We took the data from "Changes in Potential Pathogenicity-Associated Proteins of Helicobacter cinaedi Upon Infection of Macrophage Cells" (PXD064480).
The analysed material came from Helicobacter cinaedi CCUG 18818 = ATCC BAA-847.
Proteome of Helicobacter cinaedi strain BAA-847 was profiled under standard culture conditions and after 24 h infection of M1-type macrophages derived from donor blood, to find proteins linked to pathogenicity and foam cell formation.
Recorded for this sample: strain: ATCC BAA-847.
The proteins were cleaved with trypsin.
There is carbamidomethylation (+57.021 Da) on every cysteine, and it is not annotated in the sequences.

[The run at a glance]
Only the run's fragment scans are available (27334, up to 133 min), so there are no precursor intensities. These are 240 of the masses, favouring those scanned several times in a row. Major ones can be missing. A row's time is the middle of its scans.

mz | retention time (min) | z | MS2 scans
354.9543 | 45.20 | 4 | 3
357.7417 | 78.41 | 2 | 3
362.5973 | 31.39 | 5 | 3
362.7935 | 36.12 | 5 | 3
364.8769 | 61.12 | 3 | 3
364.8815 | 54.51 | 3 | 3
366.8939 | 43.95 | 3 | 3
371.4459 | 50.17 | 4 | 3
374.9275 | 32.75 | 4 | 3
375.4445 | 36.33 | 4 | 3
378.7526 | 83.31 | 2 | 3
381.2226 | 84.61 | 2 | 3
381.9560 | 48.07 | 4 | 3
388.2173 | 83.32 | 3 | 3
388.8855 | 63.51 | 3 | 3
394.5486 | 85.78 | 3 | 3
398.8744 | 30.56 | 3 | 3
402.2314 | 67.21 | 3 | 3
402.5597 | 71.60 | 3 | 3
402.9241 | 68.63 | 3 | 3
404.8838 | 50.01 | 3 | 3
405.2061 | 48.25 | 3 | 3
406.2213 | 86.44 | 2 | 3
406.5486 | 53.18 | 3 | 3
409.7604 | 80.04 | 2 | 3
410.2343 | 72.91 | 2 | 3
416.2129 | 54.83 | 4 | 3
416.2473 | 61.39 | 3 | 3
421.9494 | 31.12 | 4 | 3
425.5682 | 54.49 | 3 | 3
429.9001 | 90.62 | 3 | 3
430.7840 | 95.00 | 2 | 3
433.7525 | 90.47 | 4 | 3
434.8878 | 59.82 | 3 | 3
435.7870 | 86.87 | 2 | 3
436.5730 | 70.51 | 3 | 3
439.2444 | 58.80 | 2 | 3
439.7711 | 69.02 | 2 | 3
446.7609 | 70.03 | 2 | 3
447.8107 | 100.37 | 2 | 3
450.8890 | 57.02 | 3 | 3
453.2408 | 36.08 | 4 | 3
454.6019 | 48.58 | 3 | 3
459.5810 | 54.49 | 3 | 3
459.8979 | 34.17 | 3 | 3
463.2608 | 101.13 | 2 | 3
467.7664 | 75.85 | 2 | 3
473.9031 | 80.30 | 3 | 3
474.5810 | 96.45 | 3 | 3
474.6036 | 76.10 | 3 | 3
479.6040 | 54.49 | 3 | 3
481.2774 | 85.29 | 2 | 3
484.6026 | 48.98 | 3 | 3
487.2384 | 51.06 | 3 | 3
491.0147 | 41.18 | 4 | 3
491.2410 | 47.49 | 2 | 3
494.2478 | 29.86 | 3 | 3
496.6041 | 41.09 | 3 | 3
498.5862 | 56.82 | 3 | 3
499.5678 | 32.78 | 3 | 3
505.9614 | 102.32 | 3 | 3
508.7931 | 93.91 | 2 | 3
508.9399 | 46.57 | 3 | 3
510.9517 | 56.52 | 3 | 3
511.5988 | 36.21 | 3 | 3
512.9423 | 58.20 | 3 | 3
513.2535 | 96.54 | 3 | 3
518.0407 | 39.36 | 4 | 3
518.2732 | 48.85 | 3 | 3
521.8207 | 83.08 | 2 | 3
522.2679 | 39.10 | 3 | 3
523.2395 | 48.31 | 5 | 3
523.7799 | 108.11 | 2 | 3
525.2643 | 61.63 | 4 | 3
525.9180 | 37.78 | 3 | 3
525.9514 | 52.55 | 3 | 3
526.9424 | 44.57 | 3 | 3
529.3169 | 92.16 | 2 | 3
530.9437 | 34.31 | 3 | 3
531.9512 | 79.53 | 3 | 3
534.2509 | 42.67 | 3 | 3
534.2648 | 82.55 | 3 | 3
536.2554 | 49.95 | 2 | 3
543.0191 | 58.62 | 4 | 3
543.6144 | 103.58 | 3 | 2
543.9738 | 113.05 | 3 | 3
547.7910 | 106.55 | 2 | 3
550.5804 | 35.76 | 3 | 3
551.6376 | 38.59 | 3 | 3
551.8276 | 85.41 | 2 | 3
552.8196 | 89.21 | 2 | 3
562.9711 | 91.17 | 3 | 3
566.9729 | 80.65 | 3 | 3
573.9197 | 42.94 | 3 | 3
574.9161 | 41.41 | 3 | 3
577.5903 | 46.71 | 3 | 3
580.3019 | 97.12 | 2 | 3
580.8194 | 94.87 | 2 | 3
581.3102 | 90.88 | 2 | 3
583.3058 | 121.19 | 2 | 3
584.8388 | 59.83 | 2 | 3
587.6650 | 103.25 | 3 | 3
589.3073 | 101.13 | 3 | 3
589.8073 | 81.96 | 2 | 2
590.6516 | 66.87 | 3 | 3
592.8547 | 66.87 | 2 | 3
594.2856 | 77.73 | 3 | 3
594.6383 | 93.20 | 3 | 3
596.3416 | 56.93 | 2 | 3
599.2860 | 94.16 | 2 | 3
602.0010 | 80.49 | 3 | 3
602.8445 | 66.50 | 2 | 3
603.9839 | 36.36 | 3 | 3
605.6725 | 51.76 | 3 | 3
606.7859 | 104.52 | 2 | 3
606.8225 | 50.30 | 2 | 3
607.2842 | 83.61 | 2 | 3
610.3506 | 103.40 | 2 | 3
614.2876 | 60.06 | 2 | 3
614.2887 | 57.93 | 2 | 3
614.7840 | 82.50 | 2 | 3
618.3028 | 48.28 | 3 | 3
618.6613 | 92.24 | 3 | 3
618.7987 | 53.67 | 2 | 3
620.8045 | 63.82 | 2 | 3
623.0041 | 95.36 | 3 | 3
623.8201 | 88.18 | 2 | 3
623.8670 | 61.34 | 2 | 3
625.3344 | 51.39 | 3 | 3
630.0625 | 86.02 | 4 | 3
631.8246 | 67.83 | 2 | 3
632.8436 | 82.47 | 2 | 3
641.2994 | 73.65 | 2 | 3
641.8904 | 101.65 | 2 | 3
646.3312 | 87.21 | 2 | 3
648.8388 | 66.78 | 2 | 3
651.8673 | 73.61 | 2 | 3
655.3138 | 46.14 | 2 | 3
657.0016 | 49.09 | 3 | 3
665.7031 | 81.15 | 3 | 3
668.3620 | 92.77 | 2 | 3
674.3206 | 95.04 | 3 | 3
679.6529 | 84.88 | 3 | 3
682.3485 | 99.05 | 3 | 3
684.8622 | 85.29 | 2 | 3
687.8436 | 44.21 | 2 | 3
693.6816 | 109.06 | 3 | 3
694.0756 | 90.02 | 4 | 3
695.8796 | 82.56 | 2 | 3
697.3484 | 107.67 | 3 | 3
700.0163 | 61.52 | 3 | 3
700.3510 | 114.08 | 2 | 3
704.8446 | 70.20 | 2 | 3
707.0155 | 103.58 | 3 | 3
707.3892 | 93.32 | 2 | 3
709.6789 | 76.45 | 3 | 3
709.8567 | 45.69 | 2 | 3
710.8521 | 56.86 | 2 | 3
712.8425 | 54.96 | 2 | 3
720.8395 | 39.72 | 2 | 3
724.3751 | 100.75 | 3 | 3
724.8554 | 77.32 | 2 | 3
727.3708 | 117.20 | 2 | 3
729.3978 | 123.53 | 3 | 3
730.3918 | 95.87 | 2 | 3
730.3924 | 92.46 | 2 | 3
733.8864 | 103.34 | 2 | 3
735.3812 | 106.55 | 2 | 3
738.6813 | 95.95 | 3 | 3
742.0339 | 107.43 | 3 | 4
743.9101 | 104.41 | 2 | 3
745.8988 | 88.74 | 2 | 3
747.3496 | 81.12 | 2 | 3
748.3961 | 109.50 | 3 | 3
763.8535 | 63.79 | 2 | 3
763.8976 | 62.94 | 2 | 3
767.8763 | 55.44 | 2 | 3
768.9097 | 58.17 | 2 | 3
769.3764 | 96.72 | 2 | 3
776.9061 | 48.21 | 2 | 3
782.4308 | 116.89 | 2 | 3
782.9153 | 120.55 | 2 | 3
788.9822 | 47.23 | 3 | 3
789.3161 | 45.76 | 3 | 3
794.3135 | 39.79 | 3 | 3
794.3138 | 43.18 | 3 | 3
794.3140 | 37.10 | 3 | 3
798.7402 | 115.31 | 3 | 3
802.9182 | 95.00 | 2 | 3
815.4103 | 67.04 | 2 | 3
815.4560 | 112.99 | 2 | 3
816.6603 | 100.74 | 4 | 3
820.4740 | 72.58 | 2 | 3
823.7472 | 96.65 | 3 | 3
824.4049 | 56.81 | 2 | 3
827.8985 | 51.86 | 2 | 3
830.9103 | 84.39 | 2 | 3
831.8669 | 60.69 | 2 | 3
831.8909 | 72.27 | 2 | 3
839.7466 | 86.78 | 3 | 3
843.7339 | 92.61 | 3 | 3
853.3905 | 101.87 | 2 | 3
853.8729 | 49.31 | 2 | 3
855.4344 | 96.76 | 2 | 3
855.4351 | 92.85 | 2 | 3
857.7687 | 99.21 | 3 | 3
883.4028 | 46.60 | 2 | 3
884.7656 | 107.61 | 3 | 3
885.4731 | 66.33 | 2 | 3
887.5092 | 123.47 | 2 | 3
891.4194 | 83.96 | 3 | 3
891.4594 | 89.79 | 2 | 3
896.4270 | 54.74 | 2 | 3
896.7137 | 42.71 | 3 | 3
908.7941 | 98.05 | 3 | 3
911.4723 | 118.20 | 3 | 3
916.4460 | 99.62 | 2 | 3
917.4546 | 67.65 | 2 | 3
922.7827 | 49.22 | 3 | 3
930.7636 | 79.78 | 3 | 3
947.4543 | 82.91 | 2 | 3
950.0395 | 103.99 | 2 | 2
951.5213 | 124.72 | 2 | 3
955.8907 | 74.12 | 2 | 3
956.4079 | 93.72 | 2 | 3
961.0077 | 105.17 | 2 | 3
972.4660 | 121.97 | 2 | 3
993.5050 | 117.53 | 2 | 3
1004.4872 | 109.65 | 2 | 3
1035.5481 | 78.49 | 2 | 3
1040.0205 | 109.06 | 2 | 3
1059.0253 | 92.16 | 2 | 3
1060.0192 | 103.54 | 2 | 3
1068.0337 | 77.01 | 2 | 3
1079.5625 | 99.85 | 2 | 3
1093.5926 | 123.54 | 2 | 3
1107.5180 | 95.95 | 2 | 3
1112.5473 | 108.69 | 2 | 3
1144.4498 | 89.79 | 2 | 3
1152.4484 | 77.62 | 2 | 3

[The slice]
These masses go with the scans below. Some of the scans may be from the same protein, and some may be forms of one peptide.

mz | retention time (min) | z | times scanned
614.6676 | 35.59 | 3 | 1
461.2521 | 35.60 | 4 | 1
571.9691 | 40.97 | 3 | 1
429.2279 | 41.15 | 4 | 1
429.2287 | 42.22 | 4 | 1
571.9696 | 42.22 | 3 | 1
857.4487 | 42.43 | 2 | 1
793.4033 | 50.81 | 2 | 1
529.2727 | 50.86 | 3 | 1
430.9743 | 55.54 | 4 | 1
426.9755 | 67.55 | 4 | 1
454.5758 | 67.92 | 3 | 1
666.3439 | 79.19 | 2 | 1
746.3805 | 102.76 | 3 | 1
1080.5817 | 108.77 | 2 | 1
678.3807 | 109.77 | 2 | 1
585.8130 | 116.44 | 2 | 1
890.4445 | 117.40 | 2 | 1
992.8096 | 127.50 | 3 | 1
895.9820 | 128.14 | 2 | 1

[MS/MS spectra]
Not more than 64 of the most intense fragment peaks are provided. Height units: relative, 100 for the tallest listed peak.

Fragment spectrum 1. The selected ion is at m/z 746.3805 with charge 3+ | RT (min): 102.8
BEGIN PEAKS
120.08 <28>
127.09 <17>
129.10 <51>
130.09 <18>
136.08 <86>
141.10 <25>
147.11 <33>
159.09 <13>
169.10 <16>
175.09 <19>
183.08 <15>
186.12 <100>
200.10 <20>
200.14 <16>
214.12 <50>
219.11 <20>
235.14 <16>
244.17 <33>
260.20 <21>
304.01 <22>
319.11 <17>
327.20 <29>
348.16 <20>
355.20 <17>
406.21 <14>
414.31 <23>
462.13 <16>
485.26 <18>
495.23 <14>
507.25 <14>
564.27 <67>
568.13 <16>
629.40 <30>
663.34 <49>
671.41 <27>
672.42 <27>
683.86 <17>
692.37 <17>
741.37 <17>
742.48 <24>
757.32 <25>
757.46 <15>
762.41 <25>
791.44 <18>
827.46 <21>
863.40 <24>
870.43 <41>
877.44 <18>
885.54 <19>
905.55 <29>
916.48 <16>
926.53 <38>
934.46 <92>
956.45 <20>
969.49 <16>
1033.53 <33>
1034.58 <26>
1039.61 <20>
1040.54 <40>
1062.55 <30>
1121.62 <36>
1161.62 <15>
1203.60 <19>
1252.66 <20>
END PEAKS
Proposed sequence: no confident match

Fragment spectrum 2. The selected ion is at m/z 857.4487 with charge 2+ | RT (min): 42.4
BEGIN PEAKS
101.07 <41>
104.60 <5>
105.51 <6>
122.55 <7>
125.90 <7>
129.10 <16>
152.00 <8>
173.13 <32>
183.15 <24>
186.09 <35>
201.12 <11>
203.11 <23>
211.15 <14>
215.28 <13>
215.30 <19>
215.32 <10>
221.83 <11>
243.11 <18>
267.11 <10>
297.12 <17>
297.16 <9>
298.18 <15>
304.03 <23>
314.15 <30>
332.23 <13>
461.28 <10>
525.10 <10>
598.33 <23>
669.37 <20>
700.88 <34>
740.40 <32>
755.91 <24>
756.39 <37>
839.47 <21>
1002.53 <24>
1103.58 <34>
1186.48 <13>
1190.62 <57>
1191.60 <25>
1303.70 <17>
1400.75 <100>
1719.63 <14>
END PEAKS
Proposed sequence: ANQPISTYVAAHEGKK, probability 99%
Assignments:
101.07  immonium Q
129.10  y1-H2O
173.13  int(IS-CO)
183.15  int(PI-CO)
186.09  b2
201.12  int(IS)
211.15  int(PI)
243.11  int(NQ)
267.11  int(HE)
297.12  b3-NH3
298.18  int(PIS)
314.15  b3
332.23  y3
461.28  y4
598.33  y5
669.37  y6
700.88  y13++
740.40  y7
755.91  y14-H2O++
756.39  y14-NH3++
839.47  y8
1002.53  y9
1103.58  y10
1190.62  y11
1303.70  y12
1400.75  y13

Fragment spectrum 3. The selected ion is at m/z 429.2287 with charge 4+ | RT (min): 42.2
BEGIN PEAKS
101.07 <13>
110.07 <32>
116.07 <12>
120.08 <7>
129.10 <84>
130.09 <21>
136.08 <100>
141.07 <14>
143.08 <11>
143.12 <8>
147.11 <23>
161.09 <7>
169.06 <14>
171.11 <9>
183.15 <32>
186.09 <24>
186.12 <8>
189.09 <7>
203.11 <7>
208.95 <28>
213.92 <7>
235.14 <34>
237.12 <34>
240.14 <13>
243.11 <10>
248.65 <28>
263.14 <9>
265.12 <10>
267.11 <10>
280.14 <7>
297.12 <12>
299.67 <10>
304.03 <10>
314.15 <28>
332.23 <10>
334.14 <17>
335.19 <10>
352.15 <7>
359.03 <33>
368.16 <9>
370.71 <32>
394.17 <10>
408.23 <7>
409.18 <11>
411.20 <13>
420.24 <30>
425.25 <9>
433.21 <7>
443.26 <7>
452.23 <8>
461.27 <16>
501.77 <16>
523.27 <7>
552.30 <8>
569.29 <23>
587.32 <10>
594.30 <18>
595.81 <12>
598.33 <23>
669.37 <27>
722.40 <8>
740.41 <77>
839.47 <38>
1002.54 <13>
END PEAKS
Same neutral mass as scan 2, at another charge and at about the same time. Recurring here: scan 2's b3, y3, y4, y5, y6, y7, y8 and y9.
Proposed sequence: ANQPISTYVAAHEGKK, probability 99%
Assignments:
101.07  immonium Q
110.07  immonium H
129.10  y1-H2O
130.09  y1-NH3
136.08  immonium Y
143.08  int(AA)
143.12  int(VA-CO)
147.11  y1
161.09  int(ST-CO)
169.06  b2-NH3
171.11  int(VA)
186.09  b2
186.12  int(GK)
189.09  int(ST)
235.14  int(YV-CO)
237.12  int(TY-CO)
243.11  int(NQ)
263.14  int(YV)
265.12  int(TY)
267.11  int(HE)
280.14  int(AAH)
297.12  b3-NH3
299.67  y5++
314.15  b3
332.23  y3
334.14  int(STY-H2O)
335.19  y6++
352.15  int(STY)
370.71  y7++
394.17  b4-NH3
409.18  int(AAHE)
411.20  b4
420.24  y8++
443.26  y4-H2O
452.23  int(HEGK)
461.27  y4
501.77  y9++
523.27  b15+++
552.30  y10++
595.81  y11++
598.33  y5
669.37  y6
722.40  y7-H2O
740.41  y7
839.47  y8
1002.54  y9

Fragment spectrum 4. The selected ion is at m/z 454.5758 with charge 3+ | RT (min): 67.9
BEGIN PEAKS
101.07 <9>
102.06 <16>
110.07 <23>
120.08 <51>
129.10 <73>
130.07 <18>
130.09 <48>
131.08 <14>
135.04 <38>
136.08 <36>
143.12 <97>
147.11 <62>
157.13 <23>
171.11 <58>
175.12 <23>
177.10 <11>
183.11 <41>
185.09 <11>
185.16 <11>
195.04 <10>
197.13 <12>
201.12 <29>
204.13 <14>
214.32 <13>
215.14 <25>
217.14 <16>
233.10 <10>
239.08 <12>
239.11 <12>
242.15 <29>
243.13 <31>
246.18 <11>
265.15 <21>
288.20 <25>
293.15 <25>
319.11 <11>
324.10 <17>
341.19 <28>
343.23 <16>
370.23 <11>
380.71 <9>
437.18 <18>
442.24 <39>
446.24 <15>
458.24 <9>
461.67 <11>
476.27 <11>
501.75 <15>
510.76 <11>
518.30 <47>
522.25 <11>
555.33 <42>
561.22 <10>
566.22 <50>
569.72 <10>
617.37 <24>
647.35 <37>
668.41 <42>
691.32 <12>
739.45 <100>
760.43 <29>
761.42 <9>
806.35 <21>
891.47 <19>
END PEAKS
Proposed sequence: EVLEMLESQRK, probability 99%
Assignments:
101.07  immonium Q
102.06  a1
129.10  y1-H2O
130.09  y1-NH3
147.11  y1
201.12  a2
380.71  y6++
446.24  y7++
501.75  y8-H2O++
510.76  y8++
518.30  y4
647.35  y5
760.43  y6
891.47  y7

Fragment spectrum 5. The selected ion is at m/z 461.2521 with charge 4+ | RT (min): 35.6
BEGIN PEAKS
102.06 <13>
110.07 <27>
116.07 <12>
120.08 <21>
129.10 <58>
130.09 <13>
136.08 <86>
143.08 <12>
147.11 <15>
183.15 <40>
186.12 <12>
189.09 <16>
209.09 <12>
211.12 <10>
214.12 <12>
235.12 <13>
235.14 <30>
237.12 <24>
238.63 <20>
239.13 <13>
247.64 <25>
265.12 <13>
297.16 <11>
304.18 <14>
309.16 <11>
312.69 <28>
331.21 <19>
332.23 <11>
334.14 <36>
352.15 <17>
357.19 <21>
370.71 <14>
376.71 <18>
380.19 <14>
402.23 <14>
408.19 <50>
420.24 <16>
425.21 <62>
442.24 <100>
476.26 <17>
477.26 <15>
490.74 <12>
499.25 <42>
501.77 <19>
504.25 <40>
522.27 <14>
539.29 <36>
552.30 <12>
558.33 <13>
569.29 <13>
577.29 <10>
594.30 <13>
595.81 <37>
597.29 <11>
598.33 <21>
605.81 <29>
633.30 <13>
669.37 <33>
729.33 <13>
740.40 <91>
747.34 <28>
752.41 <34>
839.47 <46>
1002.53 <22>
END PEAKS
Compared with scan 3, this peptide measures about 128.09 Da heavier. The peaks in common include that scan's y7, y7++, y8, y8++, y9, y9++, y10++ and y11++. Shifted by that mass: scan 3's b3 to 442.24 (b4 here), b4 to 539.29 (b5 here).
Proposed sequence: KANQPISTYVAAHEGKK, probability 99%
Assignments:
102.06  immonium E
110.07  immonium H
129.10  y1-H2O
130.09  y1-NH3
136.08  immonium Y
143.08  int(AA)
147.11  y1
186.12  int(GK)
189.09  int(ST)
237.12  int(TY-CO)
265.12  int(TY)
297.16  b3-NH3
332.23  y3
334.14  int(STY-H2O)
352.15  int(STY)
370.71  y7++
420.24  y8++
425.21  b4-NH3
442.24  b4
501.77  y9++
504.25  b14+++
522.27  b5-NH3
539.29  b5
552.30  y10++
595.81  y11++
598.33  y5
669.37  y6
740.40  y7
839.47  y8
1002.53  y9
Likely co-fragmented peptide: AREFEGGVNMGHRPGTK (4+), giving b3 357.19, y4 402.23, y5 558.33, b5 633.30, b7 747.34, y7 752.41

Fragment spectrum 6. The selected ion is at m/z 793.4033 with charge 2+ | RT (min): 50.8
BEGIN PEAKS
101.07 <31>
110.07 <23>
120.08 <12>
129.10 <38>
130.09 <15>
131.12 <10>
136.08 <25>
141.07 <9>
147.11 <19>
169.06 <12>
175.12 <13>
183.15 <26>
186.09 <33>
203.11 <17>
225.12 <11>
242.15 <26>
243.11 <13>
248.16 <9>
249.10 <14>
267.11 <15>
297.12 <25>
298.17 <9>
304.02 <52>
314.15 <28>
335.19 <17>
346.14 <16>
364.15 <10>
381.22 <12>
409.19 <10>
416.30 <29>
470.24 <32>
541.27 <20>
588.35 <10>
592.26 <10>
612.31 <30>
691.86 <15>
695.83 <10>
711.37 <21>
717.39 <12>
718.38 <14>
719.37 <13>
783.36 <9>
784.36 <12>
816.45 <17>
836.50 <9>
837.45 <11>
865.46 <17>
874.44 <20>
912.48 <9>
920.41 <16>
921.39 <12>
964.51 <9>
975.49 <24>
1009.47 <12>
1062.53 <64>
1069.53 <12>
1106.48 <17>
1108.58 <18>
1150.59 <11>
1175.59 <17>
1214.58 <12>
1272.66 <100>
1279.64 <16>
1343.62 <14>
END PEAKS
Relative to scan 2, the neutral mass is about 128.09 Da lighter. The peaks in common include scan 2's b2 and b3. Shifted by that mass: that scan's y5 to 470.24 (y4 here), y6 to 541.27 (y5 here), y7 to 612.31 (y6 here), y8 to 711.37 (y7 here), y9 to 874.44 (y8 here).
Proposed sequence: ANQPISTYVAAHEGK, probability 99%
Assignments:
101.07  immonium Q
110.07  immonium H
129.10  y1-H2O
130.09  y1-NH3
136.08  immonium Y
147.11  y1
169.06  b2-NH3
186.09  b2
242.15  int(VAA)
243.11  int(NQ)
249.10  int(HE-H2O)
267.11  int(HE)
297.12  b3-NH3
298.17  int(PIS)
314.15  b3
470.24  y4
541.27  y5
612.31  y6
691.86  y13-H2O++
711.37  y7
874.44  y8
975.49  y9
1062.53  y10
1175.59  y11
1272.66  y12

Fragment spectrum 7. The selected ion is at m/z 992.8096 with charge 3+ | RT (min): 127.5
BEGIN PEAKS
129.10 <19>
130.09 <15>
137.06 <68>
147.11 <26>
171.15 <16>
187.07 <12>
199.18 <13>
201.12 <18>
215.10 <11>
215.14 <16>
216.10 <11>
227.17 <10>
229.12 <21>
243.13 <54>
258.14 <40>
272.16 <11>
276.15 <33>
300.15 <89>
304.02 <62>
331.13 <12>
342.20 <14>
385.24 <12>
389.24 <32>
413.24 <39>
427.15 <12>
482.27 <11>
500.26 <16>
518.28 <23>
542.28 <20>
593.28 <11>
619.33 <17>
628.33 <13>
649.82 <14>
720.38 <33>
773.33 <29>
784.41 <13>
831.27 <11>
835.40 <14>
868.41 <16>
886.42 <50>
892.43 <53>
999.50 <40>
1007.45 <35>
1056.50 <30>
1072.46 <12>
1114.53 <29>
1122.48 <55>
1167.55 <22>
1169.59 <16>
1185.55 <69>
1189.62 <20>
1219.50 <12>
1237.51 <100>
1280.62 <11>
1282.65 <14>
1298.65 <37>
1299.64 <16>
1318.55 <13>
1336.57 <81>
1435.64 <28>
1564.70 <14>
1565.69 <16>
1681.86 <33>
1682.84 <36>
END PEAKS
Proposed sequence: ADILSQEEIDALLEVVDDDGDTTEIEK via the M+1 peak, probability 99%
Assignments:
129.10  y1-H2O
130.09  y1-NH3
147.11  y1
187.07  b2
199.18  int(IL-CO)
201.12  int(LS)
215.10  int(VD)
215.14  int(EI-CO)
216.10  int(SQ)
227.17  int(IL)
229.12  int(DI)
243.13  int(EI)
258.14  y2-H2O
272.16  a3
276.15  y2
300.15  b3
342.20  int(DIL)
385.24  a4
389.24  y3
413.24  b4
482.27  b5-H2O
500.26  b5
518.28  y4
619.33  y5
628.33  b6
720.38  y6
835.40  y7
868.41  b8-H2O
886.42  b8
892.43  y8
999.50  b9
1007.45  y9
1114.53  b10
1122.48  y10
1167.55  b11-H2O
1185.55  b11
1219.50  y11-H2O
1237.51  y11
1280.62  b12-H2O
1298.65  b12
1318.55  y12-H2O
1336.57  y12
1435.64  y13
1564.70  y14
1565.69  y14 13C

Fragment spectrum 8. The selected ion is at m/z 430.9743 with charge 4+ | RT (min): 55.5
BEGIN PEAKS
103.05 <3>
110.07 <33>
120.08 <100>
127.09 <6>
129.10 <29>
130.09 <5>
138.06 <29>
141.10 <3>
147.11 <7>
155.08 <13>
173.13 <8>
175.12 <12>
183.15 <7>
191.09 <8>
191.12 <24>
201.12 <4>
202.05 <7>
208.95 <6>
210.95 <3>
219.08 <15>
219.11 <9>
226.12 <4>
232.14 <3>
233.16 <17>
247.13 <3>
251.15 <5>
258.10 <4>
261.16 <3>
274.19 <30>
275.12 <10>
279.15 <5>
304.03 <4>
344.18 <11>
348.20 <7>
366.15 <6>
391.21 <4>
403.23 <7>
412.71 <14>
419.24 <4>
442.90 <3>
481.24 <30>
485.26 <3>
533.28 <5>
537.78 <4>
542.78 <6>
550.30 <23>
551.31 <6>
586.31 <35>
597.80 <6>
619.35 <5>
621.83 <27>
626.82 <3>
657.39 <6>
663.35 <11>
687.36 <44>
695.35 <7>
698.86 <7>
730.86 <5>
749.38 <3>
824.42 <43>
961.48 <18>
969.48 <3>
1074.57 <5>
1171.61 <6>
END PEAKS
Proposed sequence: IFAM(+15.99)APIHHHFEVR, probability 99%
Assignments:
110.07  immonium H
120.08  immonium F
175.12  y1
191.09  int(AM(+15.99)-CO)
191.12  int(FA-CO)
219.08  int(AM(+15.99))
219.11  int(FA)
233.16  a2
247.13  int(HH-CO)
251.15  int(IH)
261.16  b2
274.19  y2
275.12  int(HH)
344.18  y5++
348.20  int(PIH)
366.15  int(FAM(+15.99))
391.21  y9+++
403.23  y3
412.71  y6++
419.24  int(APIH)
481.24  y7++
485.26  int(PIHH)
533.28  y4-NH3
537.78  y8++
550.30  y4
586.31  y9++
621.83  y10++
663.35  y11-CH4SO++
687.36  y5
695.35  y11++
698.86  y12-CH4SO++
730.86  y12++
824.42  y6
961.48  y7
1171.61  y9

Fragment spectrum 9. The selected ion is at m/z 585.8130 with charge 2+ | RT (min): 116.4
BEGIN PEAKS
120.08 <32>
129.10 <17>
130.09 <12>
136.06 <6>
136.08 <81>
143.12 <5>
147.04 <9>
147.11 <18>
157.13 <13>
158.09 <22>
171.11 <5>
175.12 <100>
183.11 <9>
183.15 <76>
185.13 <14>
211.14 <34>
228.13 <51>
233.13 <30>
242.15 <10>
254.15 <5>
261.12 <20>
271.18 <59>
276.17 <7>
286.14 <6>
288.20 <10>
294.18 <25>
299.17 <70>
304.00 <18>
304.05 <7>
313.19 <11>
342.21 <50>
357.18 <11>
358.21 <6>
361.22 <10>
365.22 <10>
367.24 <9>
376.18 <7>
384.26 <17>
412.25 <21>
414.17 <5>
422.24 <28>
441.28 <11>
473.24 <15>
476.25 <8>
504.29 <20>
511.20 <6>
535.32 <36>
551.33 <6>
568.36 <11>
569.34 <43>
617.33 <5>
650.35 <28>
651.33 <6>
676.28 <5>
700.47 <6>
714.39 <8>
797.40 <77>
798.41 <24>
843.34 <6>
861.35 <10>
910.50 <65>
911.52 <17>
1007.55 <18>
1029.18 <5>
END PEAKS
Proposed sequence: YPLFDLGAFK, probability 99%
Assignments:
120.08  immonium F
129.10  y1-H2O
130.09  y1-NH3
136.08  immonium Y
147.11  y1
233.13  a2
242.15  int(LGA)
261.12  b2
276.17  y2-H2O
286.14  int(DLG)
294.18  y2
357.18  int(DLGA)
358.21  int(PLF)
365.22  y3
376.18  int(LFD)
422.24  y4
473.24  int(PLFD)
504.29  y9++
535.32  y5
650.35  y6
910.50  y8
1007.55  y9

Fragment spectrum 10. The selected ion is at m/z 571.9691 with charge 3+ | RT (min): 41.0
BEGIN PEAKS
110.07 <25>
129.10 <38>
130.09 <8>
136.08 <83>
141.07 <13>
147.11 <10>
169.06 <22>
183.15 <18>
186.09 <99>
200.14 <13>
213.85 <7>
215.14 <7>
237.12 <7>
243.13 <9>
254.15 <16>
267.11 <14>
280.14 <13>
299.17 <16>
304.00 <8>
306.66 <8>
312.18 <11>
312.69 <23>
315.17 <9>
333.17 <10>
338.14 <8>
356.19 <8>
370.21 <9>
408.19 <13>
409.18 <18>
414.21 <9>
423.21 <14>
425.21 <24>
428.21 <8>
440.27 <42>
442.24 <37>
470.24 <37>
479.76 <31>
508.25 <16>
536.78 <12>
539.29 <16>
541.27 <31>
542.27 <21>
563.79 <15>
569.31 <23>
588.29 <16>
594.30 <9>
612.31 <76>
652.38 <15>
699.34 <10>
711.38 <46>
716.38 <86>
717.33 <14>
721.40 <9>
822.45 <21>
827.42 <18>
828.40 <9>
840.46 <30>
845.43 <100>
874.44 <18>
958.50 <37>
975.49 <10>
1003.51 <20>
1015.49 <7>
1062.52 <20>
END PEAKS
Relative to scan 6, this peptide measures about 128.09 Da heavier. Recurring here: that scan's y1, y4, y5, y6, y7, y8, y9 and y10. Moved by the same mass: scan 6's b3 to 442.24 (b4 here).
Proposed sequence: KANQPISTYVAAHEGK, probability 99%
Assignments:
110.07  immonium H
129.10  y1-H2O
130.09  y1-NH3
136.08  immonium Y
147.11  y1
186.09  int(AN)
200.14  b2
267.11  int(HE)
280.14  int(AAH)
306.66  y6++
315.17  y3-H2O
333.17  y3
338.14  int(AHE)
356.19  y7++
370.21  b7++
409.18  int(AAHE)
425.21  b4-NH3
442.24  b4
470.24  y4
539.29  b5
541.27  y5
594.30  y6-H2O
612.31  y6
652.38  b6
711.38  y7
721.40  b7-H2O
822.45  b8-H2O
840.46  b8
874.44  y8
975.49  y9
1003.51  b9
1062.52  y10

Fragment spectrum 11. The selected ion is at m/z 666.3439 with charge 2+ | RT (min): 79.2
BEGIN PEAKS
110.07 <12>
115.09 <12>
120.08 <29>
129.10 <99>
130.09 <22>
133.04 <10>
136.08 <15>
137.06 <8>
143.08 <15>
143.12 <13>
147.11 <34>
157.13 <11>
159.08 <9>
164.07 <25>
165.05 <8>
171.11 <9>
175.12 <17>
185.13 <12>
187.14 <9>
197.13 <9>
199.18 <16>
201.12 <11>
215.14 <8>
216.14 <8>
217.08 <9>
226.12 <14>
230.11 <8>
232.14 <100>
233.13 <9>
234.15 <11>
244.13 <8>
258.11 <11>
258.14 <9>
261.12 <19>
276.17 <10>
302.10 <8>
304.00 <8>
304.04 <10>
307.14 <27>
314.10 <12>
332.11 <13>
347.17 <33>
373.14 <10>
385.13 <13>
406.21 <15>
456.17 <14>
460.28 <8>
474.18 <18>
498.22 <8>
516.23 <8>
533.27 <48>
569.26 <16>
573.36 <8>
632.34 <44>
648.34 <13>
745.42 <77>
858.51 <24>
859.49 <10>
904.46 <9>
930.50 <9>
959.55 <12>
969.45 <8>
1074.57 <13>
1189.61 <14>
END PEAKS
Proposed sequence: AADDTILVSVDGR, probability 99%
Assignments:
115.09  a2
143.08  b2
175.12  y1
187.14  int(TI-CO)
197.13  int(TI-H2O)
215.14  int(TI)
217.08  int(DT)
230.11  a3
232.14  y2
258.11  b3
302.10  int(ADD)
314.10  int(DDT-H2O)
332.11  int(DDT)
347.17  y3
373.14  b4
456.17  b5-H2O
474.18  b5
533.27  y5
569.26  b6-H2O
632.34  y6
745.42  y7
858.51  y8
959.55  y9
1074.57  y10
1189.61  y11

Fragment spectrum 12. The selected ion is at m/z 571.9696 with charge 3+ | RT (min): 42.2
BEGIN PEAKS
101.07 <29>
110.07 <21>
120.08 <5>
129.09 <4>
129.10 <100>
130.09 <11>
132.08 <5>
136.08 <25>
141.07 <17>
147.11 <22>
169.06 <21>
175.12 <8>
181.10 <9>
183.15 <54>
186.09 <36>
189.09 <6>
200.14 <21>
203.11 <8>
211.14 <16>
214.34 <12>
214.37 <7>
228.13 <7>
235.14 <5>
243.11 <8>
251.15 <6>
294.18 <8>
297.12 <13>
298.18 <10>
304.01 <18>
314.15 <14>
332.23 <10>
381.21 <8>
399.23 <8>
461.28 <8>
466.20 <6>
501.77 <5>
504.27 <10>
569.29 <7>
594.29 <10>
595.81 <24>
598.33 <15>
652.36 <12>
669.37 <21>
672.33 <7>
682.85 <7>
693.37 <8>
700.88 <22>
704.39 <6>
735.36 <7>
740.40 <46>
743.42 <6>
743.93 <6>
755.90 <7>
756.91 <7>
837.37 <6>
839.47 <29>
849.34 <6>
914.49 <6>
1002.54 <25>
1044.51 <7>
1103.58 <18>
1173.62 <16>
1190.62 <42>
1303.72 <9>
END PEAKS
Same neutral mass as scan 3, at another charge and at about the same time. The peaks in common include that scan's y4, y5, y6, y7, y8, y9, y9++ and y11++.
Proposed sequence: ANQPISTYVAAHEGKK, probability 99%
Assignments:
101.07  immonium Q
110.07  immonium H
129.10  y1-H2O
130.09  y1-NH3
136.08  immonium Y
147.11  y1
169.06  b2-NH3
183.15  int(PI-CO)
186.09  b2
189.09  int(ST)
211.14  int(PI)
243.11  int(NQ)
297.12  b3-NH3
314.15  b3
332.23  y3
399.23  int(PIST)
461.28  y4
501.77  y9++
594.29  b6-NH3
595.81  y11++
598.33  y5
652.36  y12++
669.37  y6
700.88  y13++
740.40  y7
755.90  y14-H2O++
839.47  y8
1002.54  y9
1103.58  y10
1190.62  y11
1303.72  y12

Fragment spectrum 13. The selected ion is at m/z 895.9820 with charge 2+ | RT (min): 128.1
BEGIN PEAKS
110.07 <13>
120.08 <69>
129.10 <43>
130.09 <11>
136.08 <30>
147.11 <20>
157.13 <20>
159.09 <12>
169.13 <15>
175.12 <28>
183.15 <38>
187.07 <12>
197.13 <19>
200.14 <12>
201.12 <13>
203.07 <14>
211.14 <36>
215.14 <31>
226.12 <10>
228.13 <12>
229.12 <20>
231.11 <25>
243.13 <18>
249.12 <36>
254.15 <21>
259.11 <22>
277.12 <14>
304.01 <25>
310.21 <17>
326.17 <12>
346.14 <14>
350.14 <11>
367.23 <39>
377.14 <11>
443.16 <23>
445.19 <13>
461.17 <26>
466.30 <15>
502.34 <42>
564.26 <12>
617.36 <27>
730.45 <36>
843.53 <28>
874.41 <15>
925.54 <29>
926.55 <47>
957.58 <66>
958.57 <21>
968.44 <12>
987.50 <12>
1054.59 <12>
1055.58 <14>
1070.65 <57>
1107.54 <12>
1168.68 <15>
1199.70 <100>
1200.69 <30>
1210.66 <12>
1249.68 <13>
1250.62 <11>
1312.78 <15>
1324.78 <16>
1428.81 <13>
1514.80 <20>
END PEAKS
Proposed sequence: EFSDIELNLLDTLLR, probability 99%
Assignments:
120.08  immonium F
175.12  y1
249.12  a2
259.11  b2-H2O
277.12  b2
346.14  b3-H2O
350.14  int(FSD)
445.19  int(SDIE)
461.17  b4-H2O
502.34  y4
617.36  y5
730.45  y6
843.53  y7
957.58  y8
1070.65  y9
1199.70  y10
1312.78  y11

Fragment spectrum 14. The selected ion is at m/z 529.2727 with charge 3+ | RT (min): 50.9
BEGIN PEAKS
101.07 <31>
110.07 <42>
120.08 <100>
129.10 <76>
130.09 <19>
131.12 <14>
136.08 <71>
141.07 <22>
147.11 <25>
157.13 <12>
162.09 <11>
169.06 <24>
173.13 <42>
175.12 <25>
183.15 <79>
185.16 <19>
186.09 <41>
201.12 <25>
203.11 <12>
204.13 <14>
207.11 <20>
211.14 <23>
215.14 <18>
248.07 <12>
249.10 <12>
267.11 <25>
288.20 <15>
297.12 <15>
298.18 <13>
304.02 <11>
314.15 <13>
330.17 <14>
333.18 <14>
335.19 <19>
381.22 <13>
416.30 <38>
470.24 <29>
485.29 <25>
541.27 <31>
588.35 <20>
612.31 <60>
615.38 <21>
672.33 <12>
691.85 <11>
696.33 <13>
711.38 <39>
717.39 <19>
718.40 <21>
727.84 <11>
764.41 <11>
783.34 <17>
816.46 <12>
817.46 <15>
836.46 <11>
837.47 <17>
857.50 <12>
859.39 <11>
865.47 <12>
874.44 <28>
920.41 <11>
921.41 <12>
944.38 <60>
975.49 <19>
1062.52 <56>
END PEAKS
The same neutral mass as scan 6, in a different charge state and at about the same time. The peaks in common include scan 6's y1, y4, y5, y6, y7, y8, y9 and y10.
Proposed sequence: ANQPISTYVAAHEGK, probability 99%
Assignments:
101.07  immonium Q
110.07  immonium H
129.10  y1-H2O
130.09  y1-NH3
136.08  immonium Y
147.11  y1
169.06  b2-NH3
186.09  b2
204.13  y2
297.12  b3-NH3
298.18  int(PIS)
314.15  b3
333.18  y3
470.24  y4
541.27  y5
612.31  y6
711.38  y7
874.44  y8
975.49  y9
1062.52  y10

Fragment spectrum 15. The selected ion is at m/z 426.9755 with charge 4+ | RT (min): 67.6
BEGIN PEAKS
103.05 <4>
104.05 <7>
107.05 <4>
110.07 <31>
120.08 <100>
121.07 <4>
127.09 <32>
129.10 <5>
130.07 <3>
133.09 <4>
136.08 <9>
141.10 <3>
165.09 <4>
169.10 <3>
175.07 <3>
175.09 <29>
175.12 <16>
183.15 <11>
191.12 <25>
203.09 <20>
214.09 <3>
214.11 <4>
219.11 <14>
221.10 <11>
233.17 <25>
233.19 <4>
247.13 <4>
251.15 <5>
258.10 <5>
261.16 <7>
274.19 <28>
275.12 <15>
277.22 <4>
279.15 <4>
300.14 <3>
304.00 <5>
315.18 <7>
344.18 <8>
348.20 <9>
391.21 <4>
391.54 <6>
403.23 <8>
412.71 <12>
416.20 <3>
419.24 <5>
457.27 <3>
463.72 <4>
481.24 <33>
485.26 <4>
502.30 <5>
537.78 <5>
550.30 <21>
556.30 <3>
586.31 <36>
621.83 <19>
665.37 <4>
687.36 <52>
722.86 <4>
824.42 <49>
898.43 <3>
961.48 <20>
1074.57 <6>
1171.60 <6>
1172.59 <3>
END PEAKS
Against scan 8, the neutral mass is about 16.00 Da lighter. Shared peaks include that scan's y6++, y7, y7++, y8++, y9, y9++, y9+++ and y10++. Shifted by that mass, divided by the ion's charge: that scan's y12++ to 722.86.
Proposed sequence: IFAMAPIHHHFEVR, probability 99%
Assignments:
104.05  immonium M
110.07  immonium H
120.08  immonium F
141.10  int(AP-CO)
169.10  int(AP)
175.09  int(AM-CO)
175.12  y1
191.12  int(FA-CO)
203.09  int(AM)
219.11  int(FA)
233.17  a2
247.13  int(HH-CO)
251.15  int(IH)
261.16  b2
274.19  y2
275.12  int(HH)
300.14  int(MAP)
344.18  y5++
348.20  int(PIH)
391.21  y9+++
403.23  y3
412.71  y6++
419.24  int(APIH)
481.24  y7++
537.78  y8++
550.30  y4
586.31  y9++
621.83  y10++
687.36  y5
722.86  y12++
824.42  y6
961.48  y7
1074.57  y8
1171.60  y9

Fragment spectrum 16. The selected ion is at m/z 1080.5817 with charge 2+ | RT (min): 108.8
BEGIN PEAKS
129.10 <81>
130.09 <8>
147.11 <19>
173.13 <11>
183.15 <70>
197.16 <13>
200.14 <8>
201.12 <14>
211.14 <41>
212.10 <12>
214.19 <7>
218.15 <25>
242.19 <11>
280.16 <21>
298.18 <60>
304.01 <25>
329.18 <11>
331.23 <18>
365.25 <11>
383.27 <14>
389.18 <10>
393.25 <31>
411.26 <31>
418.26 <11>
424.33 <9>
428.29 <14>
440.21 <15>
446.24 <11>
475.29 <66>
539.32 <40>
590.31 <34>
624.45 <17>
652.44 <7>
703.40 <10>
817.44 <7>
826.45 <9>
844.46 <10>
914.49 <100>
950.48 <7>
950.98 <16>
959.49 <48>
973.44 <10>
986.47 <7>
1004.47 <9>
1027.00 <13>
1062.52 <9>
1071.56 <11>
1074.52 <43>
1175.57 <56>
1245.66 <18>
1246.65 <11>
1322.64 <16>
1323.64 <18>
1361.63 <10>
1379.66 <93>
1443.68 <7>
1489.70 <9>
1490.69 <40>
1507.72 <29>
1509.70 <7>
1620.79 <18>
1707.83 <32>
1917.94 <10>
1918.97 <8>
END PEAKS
Proposed sequence: unknown

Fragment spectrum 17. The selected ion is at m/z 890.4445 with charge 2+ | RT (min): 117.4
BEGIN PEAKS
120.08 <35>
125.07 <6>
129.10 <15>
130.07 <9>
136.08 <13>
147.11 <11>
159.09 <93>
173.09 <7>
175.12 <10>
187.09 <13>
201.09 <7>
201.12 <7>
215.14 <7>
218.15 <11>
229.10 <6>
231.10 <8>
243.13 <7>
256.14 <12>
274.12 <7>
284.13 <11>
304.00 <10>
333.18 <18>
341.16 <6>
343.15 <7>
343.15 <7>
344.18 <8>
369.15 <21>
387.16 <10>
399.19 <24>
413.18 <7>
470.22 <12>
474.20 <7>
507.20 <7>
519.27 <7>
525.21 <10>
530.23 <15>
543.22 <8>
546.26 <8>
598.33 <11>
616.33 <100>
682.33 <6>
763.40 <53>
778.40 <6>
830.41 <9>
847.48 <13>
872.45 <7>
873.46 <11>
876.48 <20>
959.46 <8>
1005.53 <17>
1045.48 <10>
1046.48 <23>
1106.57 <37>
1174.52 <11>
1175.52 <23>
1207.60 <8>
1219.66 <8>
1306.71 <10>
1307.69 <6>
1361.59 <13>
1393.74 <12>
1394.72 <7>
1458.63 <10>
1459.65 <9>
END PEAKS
Proposed sequence: EAWSSITEIFPSVDAK, probability 99%
Assignments:
120.08  immonium F
129.10  y1-H2O
147.11  y1
159.09  immonium W
173.09  a2
201.09  b2
201.12  y2-NH3
215.14  int(IT)
218.15  y2
231.10  int(TE)
243.13  int(EI)
274.12  int(WS)
333.18  y3
344.18  int(ITE)
369.15  b3-H2O
387.16  b3
399.19  int(PSVD)
470.22  int(PSVDA)
474.20  b4
519.27  y5
543.22  b5-H2O
616.33  y6
763.40  y7
876.48  y8
1005.53  y9
1106.57  y10
1219.66  y11

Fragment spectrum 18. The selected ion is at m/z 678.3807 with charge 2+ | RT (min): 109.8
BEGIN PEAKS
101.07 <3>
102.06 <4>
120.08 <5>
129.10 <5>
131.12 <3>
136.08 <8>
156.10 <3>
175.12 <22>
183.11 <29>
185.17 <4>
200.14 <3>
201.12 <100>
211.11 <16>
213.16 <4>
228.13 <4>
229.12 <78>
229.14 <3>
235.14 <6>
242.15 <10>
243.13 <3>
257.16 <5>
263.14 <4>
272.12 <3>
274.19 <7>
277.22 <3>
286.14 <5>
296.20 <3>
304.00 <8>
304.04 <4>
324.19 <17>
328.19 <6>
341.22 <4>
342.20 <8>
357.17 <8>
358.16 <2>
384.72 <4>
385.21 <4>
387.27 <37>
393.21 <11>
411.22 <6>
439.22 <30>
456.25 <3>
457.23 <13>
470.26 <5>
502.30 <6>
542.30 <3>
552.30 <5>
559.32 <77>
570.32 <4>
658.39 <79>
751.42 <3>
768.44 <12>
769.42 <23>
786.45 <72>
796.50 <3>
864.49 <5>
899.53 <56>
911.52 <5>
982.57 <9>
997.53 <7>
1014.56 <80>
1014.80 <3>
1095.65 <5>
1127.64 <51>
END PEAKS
Proposed sequence: EVLDLQVGDIVR, probability 99%
Assignments:
101.07  immonium Q
102.06  a1
175.12  y1
185.17  int(VL-CO)
200.14  int(QV-CO)
201.12  a2
211.11  b2-H2O
213.16  int(VL)
228.13  int(QV)
229.12  b2
242.15  int(LQ)
257.16  y2-NH3
272.12  int(VGD)
274.19  y2
286.14  int(GDI)
324.19  b3-H2O
328.19  int(VLD)
341.22  int(LQV)
342.20  b3
357.17  int(DLQ)
384.72  y7-H2O++
385.21  y7-NH3++
387.27  y3
439.22  b4-H2O
456.25  int(DLQV)
457.23  b4
470.26  int(LDLQ)
502.30  y4
552.30  b5-H2O
559.32  y5
570.32  b5
658.39  y6
768.44  y7-H2O
769.42  y7-NH3
786.45  y7
899.53  y8
997.53  y9-NH3
1014.56  y9
1127.64  y10

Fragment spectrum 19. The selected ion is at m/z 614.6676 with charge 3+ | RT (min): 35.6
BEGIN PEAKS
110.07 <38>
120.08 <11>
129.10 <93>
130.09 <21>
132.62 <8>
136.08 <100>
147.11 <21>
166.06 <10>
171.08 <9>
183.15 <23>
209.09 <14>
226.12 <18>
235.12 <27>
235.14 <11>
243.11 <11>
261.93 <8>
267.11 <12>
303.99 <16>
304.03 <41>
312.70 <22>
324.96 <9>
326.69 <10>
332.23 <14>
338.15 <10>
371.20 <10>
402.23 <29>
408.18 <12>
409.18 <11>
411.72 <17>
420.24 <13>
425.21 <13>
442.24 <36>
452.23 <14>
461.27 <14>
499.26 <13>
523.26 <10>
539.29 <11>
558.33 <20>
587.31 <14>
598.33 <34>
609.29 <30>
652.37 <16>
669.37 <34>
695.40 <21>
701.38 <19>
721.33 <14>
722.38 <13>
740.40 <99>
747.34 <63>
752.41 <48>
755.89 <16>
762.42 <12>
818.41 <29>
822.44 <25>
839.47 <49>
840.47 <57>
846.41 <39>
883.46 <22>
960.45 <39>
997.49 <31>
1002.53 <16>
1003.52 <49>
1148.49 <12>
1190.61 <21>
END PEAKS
The same neutral mass as scan 5, at another charge and at about the same time. The peaks in common include scan 5's y1, y3, y5, y6, y7, y8, y8++ and y9.
Proposed sequence: KANQPISTYVAAHEGKK, probability 99%
Assignments:
110.07  immonium H
129.10  y1-H2O
130.09  y1-NH3
136.08  immonium Y
147.11  y1
226.12  int(QP)
243.11  int(NQ)
267.11  int(HE)
326.69  b6++
332.23  y3
409.18  int(AAHE)
411.72  b8-H2O++
420.24  y8++
425.21  b4-NH3
442.24  b4
452.23  int(HEGK)
461.27  y4
539.29  b5
587.31  b11++
598.33  y5
652.37  b6
669.37  y6
722.38  b7-NH3
740.40  y7
755.89  b14++
822.44  b8-H2O
839.47  y8
840.47  b8
1002.53  y9
1003.52  b9
1190.61  y11
Likely co-fragmented peptide: AREFEGGVNMGHRPGTK (3+), giving y4 402.23, y5 558.33, b7 747.34, y7 752.41, b8 846.41, y8 883.46, b9 960.45, y9 997.49

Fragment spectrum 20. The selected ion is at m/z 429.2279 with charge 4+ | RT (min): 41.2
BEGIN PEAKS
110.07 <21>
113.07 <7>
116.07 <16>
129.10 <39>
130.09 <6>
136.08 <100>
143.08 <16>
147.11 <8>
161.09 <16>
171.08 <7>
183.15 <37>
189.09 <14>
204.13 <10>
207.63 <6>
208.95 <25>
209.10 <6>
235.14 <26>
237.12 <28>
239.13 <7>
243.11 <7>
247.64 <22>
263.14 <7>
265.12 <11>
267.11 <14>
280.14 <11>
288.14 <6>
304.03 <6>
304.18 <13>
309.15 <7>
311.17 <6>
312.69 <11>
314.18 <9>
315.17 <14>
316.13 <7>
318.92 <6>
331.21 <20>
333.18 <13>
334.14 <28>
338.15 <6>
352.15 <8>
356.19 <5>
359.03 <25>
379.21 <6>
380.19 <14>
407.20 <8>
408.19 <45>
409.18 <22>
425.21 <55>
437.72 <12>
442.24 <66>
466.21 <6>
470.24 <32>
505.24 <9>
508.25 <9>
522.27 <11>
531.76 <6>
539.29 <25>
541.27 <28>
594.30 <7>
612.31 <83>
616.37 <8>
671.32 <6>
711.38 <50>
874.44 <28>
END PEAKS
Same neutral mass as scan 10, at another charge and at about the same time. The peaks in common include that scan's y1, y3, y4, y5, y6, y7, y7++ and y8.
Proposed sequence: KANQPISTYVAAHEGK, probability 99%
Assignments:
110.07  immonium H
129.10  y1-H2O
130.09  y1-NH3
136.08  immonium Y
143.08  int(AA)
147.11  y1
161.09  int(ST-CO)
171.08  int(ST-H2O)
189.09  int(ST)
204.13  y2
209.10  int(AH)
235.14  int(YV-CO)
237.12  int(TY-CO)
243.11  int(NQ)
263.14  int(YV)
265.12  int(TY)
267.11  int(HE)
280.14  int(AAH)
314.18  b3
315.17  y3-H2O
333.18  y3
334.14  int(STY-H2O)
338.15  int(AHE)
352.15  int(STY)
356.19  y7++
379.21  int(VAAH)
409.18  int(AAHE)
425.21  b4-NH3
437.72  y8++
442.24  b4
470.24  y4
522.27  b5-NH3
531.76  y10++
539.29  b5
541.27  y5
594.30  y6-H2O
612.31  y6
711.38  y7
874.44  y8

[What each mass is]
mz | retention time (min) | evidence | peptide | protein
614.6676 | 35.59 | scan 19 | KANQPISTYVAAHEGKK | mraY
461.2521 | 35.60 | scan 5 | KANQPISTYVAAHEGKK | mraY
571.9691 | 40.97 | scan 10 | KANQPISTYVAAHEGK | mraY
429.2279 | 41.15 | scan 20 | KANQPISTYVAAHEGK | mraY
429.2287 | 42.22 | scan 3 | ANQPISTYVAAHEGKK | mraY
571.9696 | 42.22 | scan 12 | ANQPISTYVAAHEGKK | mraY
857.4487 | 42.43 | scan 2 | ANQPISTYVAAHEGKK | mraY
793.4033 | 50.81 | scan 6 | ANQPISTYVAAHEGK | mraY
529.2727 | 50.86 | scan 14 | ANQPISTYVAAHEGK | mraY
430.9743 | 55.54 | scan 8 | IFAM(+15.99)APIHHHFEVR | mraY
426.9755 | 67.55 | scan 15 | IFAMAPIHHHFEVR | mraY
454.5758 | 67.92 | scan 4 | EVLEMLESQRK | fliM
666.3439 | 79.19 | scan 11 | AADDTILVSVDGR | fliM
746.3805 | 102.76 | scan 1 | no label | -
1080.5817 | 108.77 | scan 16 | no label | -
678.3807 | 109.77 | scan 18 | EVLDLQVGDIVR | fliM
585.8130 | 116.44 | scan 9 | YPLFDLGAFK | mraY
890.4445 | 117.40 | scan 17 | EAWSSITEIFPSVDAK | fliM
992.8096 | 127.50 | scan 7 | ADILSQEEIDALLEVVDDDGDTTEIEK via the M+1 peak | fliM
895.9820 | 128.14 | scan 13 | EFSDIELNLLDTLLR | fliM

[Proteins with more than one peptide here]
- Scans 2, 3, 5, 6, 8, 9, 10, 12, 14, 15, 19 and 20: 6 peptides of Phospho-N-acetylmuramoyl-pentapeptide-transferase (mraY, A0AAI8MKL1). These scans cover residues 47-63, 158-167 and 317-330 of its 359 residues.
- Scans 4, 7, 11, 13, 17 and 18: 6 peptides of Flagellar motor switch protein FliM (fliM, A0AAI8MH07). These scans cover residues 2-28, 145-159, 167-182, 274-285, 289-301 and 332-342 of its 353 residues.